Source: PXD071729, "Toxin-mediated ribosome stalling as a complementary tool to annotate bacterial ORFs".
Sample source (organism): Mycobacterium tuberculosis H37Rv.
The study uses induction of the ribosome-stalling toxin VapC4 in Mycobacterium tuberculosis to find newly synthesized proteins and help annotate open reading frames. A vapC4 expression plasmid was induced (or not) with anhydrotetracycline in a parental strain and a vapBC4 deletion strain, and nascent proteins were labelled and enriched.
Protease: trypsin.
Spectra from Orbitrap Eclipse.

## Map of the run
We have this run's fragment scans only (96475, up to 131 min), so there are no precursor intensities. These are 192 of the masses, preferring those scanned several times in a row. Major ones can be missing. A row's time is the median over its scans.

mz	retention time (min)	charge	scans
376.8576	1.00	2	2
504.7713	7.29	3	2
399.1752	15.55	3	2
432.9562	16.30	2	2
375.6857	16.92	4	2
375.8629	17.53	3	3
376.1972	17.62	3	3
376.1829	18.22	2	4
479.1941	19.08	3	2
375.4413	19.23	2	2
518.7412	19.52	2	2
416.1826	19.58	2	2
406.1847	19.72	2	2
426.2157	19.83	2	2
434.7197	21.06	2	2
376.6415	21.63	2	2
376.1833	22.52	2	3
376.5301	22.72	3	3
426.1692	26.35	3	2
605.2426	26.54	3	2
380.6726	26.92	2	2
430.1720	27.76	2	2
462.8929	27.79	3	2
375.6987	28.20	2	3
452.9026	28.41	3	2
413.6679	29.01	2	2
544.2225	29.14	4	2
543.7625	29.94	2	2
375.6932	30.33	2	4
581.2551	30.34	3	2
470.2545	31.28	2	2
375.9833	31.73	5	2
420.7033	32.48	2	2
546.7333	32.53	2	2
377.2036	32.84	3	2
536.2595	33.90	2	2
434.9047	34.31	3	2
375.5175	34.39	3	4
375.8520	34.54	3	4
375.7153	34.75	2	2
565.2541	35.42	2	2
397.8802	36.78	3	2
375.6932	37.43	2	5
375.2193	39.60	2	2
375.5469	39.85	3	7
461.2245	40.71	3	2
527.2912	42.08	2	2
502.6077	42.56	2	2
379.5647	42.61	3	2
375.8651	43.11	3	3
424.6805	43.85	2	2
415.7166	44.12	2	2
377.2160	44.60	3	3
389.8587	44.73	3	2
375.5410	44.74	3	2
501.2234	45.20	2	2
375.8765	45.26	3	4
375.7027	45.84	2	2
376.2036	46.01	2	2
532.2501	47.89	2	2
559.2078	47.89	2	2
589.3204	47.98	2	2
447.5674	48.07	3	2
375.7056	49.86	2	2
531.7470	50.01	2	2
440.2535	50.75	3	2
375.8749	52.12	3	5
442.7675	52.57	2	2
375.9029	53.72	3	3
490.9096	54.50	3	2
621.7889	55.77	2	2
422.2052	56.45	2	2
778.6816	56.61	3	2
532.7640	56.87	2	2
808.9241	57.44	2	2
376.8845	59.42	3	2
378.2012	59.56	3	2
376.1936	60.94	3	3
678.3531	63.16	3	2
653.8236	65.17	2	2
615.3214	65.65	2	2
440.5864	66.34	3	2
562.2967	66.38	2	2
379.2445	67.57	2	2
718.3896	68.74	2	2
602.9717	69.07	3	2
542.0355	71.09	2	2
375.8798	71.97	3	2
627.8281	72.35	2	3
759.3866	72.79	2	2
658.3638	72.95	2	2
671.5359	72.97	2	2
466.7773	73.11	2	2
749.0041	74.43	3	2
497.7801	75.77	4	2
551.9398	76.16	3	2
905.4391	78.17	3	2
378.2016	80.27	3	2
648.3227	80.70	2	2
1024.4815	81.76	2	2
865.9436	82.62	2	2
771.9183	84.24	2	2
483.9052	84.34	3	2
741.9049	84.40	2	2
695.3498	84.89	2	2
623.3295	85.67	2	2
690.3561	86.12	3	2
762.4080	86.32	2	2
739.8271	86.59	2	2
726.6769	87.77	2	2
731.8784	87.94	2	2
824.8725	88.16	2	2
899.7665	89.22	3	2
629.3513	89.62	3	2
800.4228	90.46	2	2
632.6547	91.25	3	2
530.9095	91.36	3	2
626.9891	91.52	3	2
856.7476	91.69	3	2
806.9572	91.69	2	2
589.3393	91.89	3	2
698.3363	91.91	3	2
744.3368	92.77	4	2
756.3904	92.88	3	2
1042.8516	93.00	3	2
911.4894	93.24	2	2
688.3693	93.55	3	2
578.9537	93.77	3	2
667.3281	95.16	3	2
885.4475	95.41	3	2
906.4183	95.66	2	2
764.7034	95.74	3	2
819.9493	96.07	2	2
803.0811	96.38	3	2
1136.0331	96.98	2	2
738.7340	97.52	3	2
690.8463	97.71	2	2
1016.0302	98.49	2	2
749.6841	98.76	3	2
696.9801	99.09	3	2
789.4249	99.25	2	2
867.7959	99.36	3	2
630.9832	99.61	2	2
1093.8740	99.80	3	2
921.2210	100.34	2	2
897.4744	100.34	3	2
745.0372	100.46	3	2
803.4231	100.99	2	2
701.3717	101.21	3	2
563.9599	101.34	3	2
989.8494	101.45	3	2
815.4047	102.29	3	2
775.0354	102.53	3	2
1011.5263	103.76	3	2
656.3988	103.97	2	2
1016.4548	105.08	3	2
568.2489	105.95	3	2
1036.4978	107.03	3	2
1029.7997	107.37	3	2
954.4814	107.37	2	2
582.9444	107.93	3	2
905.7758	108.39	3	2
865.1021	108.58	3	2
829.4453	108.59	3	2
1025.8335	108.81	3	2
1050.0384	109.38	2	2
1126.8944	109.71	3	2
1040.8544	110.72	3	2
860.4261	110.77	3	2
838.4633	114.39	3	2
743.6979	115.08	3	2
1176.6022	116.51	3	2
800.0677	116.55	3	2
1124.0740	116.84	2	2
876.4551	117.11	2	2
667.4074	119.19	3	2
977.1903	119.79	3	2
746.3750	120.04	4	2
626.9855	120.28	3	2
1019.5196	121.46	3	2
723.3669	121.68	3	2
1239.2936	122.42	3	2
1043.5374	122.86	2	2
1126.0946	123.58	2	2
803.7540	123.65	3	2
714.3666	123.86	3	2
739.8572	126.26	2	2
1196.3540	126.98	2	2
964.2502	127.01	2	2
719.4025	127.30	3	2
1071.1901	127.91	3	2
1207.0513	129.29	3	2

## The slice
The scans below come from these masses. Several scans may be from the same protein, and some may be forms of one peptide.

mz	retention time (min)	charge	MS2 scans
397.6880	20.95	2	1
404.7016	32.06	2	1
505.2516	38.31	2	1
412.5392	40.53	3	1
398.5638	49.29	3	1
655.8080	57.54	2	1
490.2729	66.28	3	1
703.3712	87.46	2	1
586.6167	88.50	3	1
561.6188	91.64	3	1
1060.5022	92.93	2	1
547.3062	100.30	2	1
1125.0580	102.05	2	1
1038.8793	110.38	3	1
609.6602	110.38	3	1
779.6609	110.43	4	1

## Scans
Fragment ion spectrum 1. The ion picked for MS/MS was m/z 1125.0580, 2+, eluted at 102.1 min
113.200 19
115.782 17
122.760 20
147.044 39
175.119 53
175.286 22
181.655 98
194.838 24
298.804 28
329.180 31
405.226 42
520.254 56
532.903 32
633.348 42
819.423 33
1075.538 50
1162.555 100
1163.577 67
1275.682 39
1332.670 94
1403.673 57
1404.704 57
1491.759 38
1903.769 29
Proposed sequence: AAIDTAGGTSAGLSGAQWLDMVR with an M+1 precursor (confidence 0.90)
Fragment matches:
ion	m/z
y_1	175.119
int(SAGL)	329.180
y_3	405.226
y_4	520.254
y_5	633.348
y_6	819.423
y_9	1075.538
y_10	1162.555
y_12	1332.670

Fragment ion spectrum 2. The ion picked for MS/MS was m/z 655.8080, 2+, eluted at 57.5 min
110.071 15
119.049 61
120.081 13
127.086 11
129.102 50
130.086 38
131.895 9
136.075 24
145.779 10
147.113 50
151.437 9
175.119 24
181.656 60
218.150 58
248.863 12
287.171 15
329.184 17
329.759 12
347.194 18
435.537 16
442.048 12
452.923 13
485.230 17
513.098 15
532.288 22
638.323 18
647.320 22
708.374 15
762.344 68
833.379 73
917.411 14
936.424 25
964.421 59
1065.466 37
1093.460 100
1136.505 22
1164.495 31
Proposed sequence: RLFDDDAMEAK (confidence 0.99)
Fragment matches:
ion	m/z
immonium F	120.081
y_1-H2O	129.102
y_1-NH3	130.086
y_1	147.113
y_2	218.150
y_3-H2O	329.184
y_3	347.194
b_4	532.288
b_5	647.320
b_6	762.344
b_7	833.379
a_8	936.424
b_8	964.421
a_9	1065.466
b_9	1093.460
y_10-H2O	1136.505
b_10	1164.495

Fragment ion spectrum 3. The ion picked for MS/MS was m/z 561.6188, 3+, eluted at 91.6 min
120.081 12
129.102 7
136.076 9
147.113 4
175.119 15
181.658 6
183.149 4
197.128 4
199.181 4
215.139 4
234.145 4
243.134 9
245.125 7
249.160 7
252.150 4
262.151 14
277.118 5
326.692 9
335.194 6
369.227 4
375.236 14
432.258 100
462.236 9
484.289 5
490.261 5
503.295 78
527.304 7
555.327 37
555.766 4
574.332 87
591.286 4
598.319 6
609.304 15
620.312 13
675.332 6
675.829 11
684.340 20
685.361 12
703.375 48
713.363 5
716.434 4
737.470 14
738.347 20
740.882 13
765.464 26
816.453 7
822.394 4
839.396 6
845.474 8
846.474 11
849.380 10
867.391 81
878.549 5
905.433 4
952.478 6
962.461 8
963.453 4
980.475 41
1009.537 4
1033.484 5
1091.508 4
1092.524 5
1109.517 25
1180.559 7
Proposed sequence: KGFEFEELEAAGLSR (confidence 0.99)
Fragment matches:
ion	m/z
immonium F	120.081
y_1	175.119
int(EL-CO)	215.139
int(EL)	243.134
y_2-NH3	245.125
y_5++	252.150
y_2	262.151
int(FE)	277.118
y_3	375.236
y_4	432.258
b_4	462.236
y_5	503.295
y_6	574.332
b_5	609.304
y_12++	675.829
y_7-H2O	685.361
y_7	703.375
b_6	738.347
y_8	816.453
a_7	839.396
b_7-H2O	849.380
b_7	867.391
a_8	952.478
b_8-H2O	962.461
b_8-NH3	963.453
b_8	980.475
b_9-H2O	1091.508
b_9	1109.517
b_10	1180.559
Further peaks fit a co-eluting peptide: VRDLAPLLQFNRPQFDTSK [z=4] - y_1 147.113, y_2 234.145, y_3 335.194, b_4 484.289, b_5 555.327, b_7 765.464, b_8 878.549

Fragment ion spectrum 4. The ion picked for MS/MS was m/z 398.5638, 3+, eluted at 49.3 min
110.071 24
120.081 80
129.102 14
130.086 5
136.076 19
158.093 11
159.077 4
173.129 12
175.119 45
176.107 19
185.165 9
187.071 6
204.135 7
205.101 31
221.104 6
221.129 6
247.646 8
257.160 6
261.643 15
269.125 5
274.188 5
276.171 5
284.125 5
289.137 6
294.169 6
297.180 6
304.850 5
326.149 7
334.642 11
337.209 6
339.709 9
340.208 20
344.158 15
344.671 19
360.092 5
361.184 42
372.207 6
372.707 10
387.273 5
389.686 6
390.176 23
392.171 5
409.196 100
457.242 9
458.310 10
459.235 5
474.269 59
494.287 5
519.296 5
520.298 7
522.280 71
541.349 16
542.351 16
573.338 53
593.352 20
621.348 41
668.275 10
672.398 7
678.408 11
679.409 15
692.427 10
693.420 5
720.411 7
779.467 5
Proposed sequence: RHDLVVLGER (confidence 0.99)
Fragment matches:
ion	m/z
immonium H	110.071
y_1-NH3	158.093
int(GE-CO)	159.077
y_1	175.119
int(GE)	187.071
b_3++	205.101
b_4++	261.643
b_2	294.169
y_3-NH3	344.158
y_3	361.184
b_3-NH3	392.171
b_3	409.196
y_4-NH3	457.242
y_4	474.269
a_4	494.287
y_9++	519.296
b_4	522.280
y_5	573.338
a_5	593.352
b_5	621.348
a_6	692.427
b_6	720.411

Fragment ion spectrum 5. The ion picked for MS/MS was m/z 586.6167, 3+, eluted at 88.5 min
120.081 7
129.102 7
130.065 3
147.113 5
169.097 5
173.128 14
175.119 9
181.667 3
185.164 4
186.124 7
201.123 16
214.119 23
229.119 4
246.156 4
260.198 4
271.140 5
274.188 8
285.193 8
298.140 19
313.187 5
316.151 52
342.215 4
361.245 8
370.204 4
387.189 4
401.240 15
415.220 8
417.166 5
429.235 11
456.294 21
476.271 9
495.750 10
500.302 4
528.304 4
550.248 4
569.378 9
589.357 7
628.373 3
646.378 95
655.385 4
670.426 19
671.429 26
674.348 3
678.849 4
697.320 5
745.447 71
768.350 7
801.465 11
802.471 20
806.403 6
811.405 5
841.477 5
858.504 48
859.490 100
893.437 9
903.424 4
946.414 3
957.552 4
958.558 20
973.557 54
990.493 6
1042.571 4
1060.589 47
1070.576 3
Proposed sequence: KFGC(+57.02)GFAPSGWDSLTK (confidence 0.90)
Fragment matches:
ion	m/z
immonium F	120.081
y_1-H2O	129.102
y_1	147.113
y_3	361.245
y_9++	495.750
b_5	550.248
b_6	697.320
b_7	768.350
y_7	806.403
y_8	893.437
y_9	990.493
Further peaks fit a co-eluting peptide: LSDLVGLDTLK [z=2] - b_2 201.123, y_2 260.198, b_3 316.151, b_4 429.235, y_4 476.271, b_5 528.304, y_5 589.357, y_6 646.378, y_7 745.447, y_9 973.557, y_10 1060.589

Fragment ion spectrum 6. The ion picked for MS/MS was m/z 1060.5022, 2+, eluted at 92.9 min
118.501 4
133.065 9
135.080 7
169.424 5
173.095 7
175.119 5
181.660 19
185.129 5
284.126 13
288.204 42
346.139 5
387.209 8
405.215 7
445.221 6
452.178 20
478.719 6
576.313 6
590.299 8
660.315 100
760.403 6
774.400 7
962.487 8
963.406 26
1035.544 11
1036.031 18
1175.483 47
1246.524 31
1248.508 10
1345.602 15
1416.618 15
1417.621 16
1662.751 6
Proposed sequence: LAGQSFVAVAPDGMDPC(+57.02)DLR with an M+1 precursor (confidence 0.99)
Fragment matches:
ion	m/z
y_1	175.119
b_2	185.129
int(APD)	284.126
y_2	288.204
int(SFVA)	405.215
y_5	660.315
y_8	963.406
y_10	1175.483
y_11	1246.524
y_12	1345.602
y_13	1416.618
y_13 isotope	1417.621
y_15	1662.751

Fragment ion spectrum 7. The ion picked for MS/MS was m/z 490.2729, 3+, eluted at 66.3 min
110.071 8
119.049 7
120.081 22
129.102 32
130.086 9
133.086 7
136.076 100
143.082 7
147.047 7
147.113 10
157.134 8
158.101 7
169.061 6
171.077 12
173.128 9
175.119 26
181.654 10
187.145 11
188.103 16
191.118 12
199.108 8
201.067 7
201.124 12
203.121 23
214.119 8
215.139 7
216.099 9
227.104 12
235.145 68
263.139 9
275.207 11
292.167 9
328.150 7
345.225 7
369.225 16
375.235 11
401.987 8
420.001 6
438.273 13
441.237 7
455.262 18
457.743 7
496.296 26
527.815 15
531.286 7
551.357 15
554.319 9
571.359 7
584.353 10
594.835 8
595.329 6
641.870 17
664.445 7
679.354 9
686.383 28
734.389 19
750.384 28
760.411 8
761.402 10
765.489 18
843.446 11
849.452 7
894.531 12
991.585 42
Proposed sequence: YVNTPETLLYKK (confidence 0.99)
Fragment matches:
ion	m/z
y_1-H2O	129.102
y_1-NH3	130.086
immonium Y	136.076
y_1	147.113
a_2	235.145
b_2	263.139
y_2	275.207
int(TPE)	328.150
y_3	438.273
int(PETL)	441.237
y_8++	496.296
y_4	551.357
int(PETLL)	554.319
y_10-H2O++	594.835
y_10-NH3++	595.329
y_5	664.445
y_6	765.489
y_7	894.531
y_8	991.585

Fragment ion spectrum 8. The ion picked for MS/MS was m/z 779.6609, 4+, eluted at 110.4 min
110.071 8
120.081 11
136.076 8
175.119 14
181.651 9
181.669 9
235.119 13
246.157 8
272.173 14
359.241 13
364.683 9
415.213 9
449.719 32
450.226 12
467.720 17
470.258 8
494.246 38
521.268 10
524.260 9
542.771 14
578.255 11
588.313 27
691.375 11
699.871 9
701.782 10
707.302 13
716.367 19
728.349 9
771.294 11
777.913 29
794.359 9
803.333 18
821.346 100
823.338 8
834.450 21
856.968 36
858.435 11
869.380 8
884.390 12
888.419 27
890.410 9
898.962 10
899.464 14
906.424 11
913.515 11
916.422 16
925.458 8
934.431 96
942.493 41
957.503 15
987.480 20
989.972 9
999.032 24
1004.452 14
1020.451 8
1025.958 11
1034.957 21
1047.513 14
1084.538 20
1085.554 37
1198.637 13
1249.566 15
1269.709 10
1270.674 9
Proposed sequence: QQTTSTVTSALISELGVEAIQVDDDKLPR with an M+1 precursor (confidence 0.90)
Fragment matches:
ion	m/z
y_1	175.119
y_2	272.173
y_12++	699.871
b_7-H2O	728.349
y_14++	777.913
y_15++	834.450
y_7	858.435
y_16++	898.962
y_16++ isotope	899.464
b_9-H2O	916.422
b_9	934.431
y_17++	942.493
y_8	957.503
b_10-H2O	987.480
y_18++	999.032
y_9	1085.554
y_10	1198.637

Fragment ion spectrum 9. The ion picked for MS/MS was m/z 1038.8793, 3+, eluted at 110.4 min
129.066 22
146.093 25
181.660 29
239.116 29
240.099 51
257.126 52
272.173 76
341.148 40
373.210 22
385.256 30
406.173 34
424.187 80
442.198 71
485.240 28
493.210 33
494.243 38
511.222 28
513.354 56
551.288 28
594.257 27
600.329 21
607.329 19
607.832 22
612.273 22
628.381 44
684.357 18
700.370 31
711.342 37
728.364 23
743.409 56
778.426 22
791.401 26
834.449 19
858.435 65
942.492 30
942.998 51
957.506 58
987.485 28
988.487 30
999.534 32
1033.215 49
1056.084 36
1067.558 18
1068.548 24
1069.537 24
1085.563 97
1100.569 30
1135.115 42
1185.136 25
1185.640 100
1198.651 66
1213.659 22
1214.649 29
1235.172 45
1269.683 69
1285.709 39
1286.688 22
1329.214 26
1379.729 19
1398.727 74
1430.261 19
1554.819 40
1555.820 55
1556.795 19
Proposed sequence: QQTTSTVTSALISELGVEAIQVDDDKLPR (confidence 0.99)
Fragment matches:
ion	m/z
b_2-H2O	239.116
b_2-NH3	240.099
b_2	257.126
y_2	272.173
b_3-NH3	341.148
int(TSAL)	373.210
y_3	385.256
b_4-NH3	442.198
y_4	513.354
y_5	628.381
b_7-H2O	728.364
y_6	743.409
y_15++	834.449
y_7	858.435
y_17++	942.492
y_17++ isotope	942.998
y_8	957.506
b_10-H2O	987.485
b_10-H2O isotope	988.487
precursor-NH3+++	1033.215
y_9-H2O	1067.558
y_9	1085.563
b_11-H2O	1100.569
y_22++	1185.136
y_10	1198.651
y_11	1269.683
y_12	1398.727
y_14	1554.819
y_14 isotope	1555.820

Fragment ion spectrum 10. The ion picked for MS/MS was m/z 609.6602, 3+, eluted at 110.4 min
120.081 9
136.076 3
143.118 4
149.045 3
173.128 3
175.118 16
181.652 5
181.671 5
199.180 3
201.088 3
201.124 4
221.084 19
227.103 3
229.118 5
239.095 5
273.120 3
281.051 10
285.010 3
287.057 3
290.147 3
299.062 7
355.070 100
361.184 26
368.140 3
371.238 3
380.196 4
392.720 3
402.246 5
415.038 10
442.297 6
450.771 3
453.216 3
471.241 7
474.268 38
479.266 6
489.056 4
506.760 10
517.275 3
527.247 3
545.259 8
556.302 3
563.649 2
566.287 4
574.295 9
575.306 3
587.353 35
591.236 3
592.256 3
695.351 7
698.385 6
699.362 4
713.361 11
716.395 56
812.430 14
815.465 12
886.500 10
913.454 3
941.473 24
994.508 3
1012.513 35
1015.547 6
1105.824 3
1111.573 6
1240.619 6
Proposed sequence: IEHVSFVEAVELLADR (confidence 0.99)
Fragment matches:
ion	m/z
immonium F	120.081
y_1	175.118
int(EA)	201.088
int(VE-CO)	201.124
int(VE)	229.118
y_2-NH3	273.120
y_2	290.147
y_3	361.184
b_3	380.196
b_8++	471.241
y_4	474.268
b_4	479.266
b_9++	506.760
b_5	566.287
y_5	587.353
b_6-H2O	695.351
y_6-H2O	698.385
y_6-NH3	699.362
b_6	713.361
y_6	716.395
b_7	812.430
y_7	815.465
y_8	886.500
b_8	941.473
b_9-H2O	994.508
b_9	1012.513
y_9	1015.547
b_10	1111.573
b_11	1240.619

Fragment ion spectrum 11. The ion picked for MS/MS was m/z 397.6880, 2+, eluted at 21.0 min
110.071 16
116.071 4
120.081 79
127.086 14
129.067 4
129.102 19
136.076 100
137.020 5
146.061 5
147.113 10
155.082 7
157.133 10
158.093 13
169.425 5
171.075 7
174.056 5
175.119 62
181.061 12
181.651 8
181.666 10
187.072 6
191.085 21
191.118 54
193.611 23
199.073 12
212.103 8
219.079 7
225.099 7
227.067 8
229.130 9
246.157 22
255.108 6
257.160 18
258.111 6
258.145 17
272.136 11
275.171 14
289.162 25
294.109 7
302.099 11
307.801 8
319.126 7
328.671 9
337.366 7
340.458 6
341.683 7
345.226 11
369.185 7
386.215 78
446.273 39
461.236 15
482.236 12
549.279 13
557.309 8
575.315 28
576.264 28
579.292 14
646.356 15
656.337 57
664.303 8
Proposed sequence: AFDGEQK (confidence 0.65)
Fragment matches:
ion	m/z
immonium F	120.081
y_1-H2O	129.102
y_1	147.113
a_2	191.118
y_2-H2O	257.160
y_2-NH3	258.145
y_2	275.171
int(DGE)	302.099
y_4	461.236
y_5	576.264
Further peaks fit a co-eluting peptide: M(+15.99)AETVAR [z=2] - y_1 175.119, b_2 219.079, y_2 246.157, y_3 345.226, y_4 446.273, y_5 575.315, y_6 646.356

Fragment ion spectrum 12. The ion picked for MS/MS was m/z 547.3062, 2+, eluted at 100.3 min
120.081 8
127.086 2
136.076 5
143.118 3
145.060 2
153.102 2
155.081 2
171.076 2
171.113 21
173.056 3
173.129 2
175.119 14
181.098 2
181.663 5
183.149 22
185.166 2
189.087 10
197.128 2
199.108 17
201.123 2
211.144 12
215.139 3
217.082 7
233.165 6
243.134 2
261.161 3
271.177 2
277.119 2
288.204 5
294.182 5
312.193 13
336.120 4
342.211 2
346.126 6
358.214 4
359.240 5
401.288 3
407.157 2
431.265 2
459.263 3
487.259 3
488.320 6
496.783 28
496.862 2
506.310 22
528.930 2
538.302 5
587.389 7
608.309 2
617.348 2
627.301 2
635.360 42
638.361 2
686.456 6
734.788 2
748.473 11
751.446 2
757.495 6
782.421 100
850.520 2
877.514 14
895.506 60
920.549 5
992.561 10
Proposed sequence: TPLFEFAIR (confidence 0.99)
Fragment matches:
ion	m/z
immonium F	120.081
a_2	171.113
y_1	175.119
b_2-H2O	181.098
int(PL-CO)	183.149
b_2	199.108
int(PL)	211.144
int(LF-CO)	233.165
int(LF)	261.161
y_2-NH3	271.177
int(FE)	277.119
y_2	288.204
b_3-H2O	294.182
b_3	312.193
y_3-NH3	342.211
int(PLF)	358.214
y_3	359.240
a_4	431.265
b_4	459.263
int(PLFE)	487.259
y_8++	496.783
y_4	506.310
precursor-H2O++	538.302
y_5-H2O	617.348
y_6	782.421
y_7	895.506
y_8	992.561

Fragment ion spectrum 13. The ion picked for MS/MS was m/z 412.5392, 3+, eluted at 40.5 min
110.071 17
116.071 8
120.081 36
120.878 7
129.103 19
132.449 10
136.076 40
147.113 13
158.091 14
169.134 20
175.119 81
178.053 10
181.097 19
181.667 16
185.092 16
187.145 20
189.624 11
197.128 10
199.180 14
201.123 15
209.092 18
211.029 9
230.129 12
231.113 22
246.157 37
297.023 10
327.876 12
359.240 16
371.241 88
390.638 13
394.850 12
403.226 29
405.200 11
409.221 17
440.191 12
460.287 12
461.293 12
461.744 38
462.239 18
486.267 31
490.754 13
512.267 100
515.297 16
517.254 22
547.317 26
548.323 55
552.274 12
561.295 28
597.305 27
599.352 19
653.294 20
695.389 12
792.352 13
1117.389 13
Proposed sequence: DPTLRDEYAR (confidence 0.99)
Fragment matches:
ion	m/z
immonium Y	136.076
y_1-NH3	158.091
y_1	175.119
a_2	185.092
y_2	246.157
int(TLR)	371.241
y_6++	405.200
y_3	409.221
y_7++	461.744
int(TLRD)	486.267
y_8++	512.267
y_9-NH3++	552.274
y_5	653.294

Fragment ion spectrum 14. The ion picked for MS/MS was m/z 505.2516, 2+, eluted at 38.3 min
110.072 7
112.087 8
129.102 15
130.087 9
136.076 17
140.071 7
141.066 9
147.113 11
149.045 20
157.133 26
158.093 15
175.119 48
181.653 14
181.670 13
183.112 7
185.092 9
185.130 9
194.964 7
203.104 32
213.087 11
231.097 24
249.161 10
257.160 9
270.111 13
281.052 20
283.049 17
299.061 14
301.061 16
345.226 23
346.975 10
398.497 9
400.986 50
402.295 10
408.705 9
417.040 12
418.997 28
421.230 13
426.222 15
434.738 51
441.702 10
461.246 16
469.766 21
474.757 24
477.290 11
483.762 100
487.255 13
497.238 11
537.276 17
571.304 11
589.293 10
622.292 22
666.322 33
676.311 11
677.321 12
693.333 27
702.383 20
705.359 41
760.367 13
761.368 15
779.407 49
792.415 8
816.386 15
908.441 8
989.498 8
Proposed sequence: TEIEQAYR (confidence 0.99)
Fragment matches:
ion	m/z
immonium R-NH3	112.087
immonium Y	136.076
y_1-NH3	158.093
y_1	175.119
a_2	203.104
b_2-H2O	213.087
b_2	231.097
y_4	537.276
y_5	666.322
y_6	779.407
y_7	908.441

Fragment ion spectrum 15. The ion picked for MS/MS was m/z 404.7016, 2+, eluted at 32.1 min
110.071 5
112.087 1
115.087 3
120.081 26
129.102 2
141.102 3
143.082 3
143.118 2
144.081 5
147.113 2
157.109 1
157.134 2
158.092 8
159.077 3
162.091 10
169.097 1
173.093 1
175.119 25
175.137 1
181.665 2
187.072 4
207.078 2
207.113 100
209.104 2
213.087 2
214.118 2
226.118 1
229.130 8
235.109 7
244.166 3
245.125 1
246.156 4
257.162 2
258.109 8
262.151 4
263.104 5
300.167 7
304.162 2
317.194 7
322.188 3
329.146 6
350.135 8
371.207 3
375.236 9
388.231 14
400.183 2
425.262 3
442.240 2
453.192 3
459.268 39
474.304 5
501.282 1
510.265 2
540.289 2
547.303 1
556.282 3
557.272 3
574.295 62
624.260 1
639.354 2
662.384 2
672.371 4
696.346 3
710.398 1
Proposed sequence: SFDAAAAR (confidence 0.99)
Fragment matches:
ion	m/z
immonium R-NH3	112.087
int(AA-CO)	115.087
immonium F	120.081
int(AA)	143.082
y_1-H2O	157.109
y_1-NH3	158.092
int(DA-CO)	159.077
y_1	175.119
int(DA)	187.072
a_2	207.113
int(AAA)	214.118
y_2-NH3	229.130
b_2	235.109
y_2	246.156
int(DAA)	258.109
int(FD)	263.104
y_3-NH3	300.167
y_3	317.194
int(DAAA)	329.146
b_3	350.135
y_4-NH3	371.207
y_4	388.231
y_5-NH3	442.240
y_5	459.268
y_6-H2O	556.282
y_6-NH3	557.272
y_6	574.295
Further peaks fit a co-eluting peptide: VAVDHLR [z=2] - y_3 425.262, y_4 540.289, y_5 639.354, y_6 710.398

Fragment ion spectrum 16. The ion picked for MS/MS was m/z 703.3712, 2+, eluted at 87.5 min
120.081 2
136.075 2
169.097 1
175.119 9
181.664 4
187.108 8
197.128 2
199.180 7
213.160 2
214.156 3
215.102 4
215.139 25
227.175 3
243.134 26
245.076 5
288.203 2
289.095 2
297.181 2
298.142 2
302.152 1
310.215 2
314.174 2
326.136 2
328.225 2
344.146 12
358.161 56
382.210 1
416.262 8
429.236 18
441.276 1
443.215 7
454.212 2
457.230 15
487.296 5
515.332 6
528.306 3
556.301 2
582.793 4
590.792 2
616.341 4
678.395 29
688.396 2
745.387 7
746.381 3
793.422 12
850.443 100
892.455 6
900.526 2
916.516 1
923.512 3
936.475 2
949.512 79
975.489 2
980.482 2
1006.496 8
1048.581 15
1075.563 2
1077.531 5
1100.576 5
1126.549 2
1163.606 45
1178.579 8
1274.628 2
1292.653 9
Proposed sequence: IEDVVGDYVQLR (confidence 0.99)
Fragment matches:
ion	m/z
immonium Y	136.075
y_1	175.119
int(DV-CO)	187.108
int(DV)	215.102
a_2	215.139
b_2	243.134
int(ED)	245.076
y_2	288.203
int(DVV)	314.174
int(EDV-H2O)	326.136
int(EDV)	344.146
b_3	358.161
y_3	416.262
a_4	429.236
int(EDVV)	443.215
b_4	457.230
y_4	515.332
a_5	528.306
b_5	556.301
y_5	678.395
y_6	793.422
y_7	850.443
y_8	949.512
y_9	1048.581
y_10	1163.606
y_11	1292.653

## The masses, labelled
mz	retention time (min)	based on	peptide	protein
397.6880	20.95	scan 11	AFDGEQK (uncertain)	dnaG, if the peptide is right
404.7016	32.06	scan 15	SFDAAAAR	dnaG
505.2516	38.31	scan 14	TEIEQAYR	crtB
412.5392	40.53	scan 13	DPTLRDEYAR	dnaG
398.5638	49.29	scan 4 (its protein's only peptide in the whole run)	RHDLVVLGER	Rv3421c (rests on one peptide)
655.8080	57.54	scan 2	RLFDDDAMEAK	dnaG
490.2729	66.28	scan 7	YVNTPETLLYKK	dnaG
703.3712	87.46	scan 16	IEDVVGDYVQLR	dnaG
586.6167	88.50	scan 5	KFGC(+57.02)GFAPSGWDSLTK	dnaG
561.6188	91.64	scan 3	KGFEFEELEAAGLSR	dnaG
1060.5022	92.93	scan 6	LAGQSFVAVAPDGMDPC(+57.02)DLR with an M+1 precursor	dnaG
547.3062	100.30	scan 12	TPLFEFAIR	dnaG
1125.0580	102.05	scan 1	AAIDTAGGTSAGLSGAQWLDMVR with an M+1 precursor	dnaG
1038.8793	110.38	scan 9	QQTTSTVTSALISELGVEAIQVDDDKLPR	dnaG
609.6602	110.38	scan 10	IEHVSFVEAVELLADR	dnaG
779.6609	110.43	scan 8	QQTTSTVTSALISELGVEAIQVDDDKLPR with an M+1 precursor	dnaG

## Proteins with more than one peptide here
- Scans 1, 2, 3, 5, 6, 7, 8, 9, 10, 12, 13, 15 and 16: 12 peptides of DNA primase (dnaG, P9WNW1). These scans cover residues 19-30, 78-93, 148-171, 176-190, 222-244, 338-357, 373-381, 411-420 and 523-574 of its 639 residues. Scan 11 may belong here too.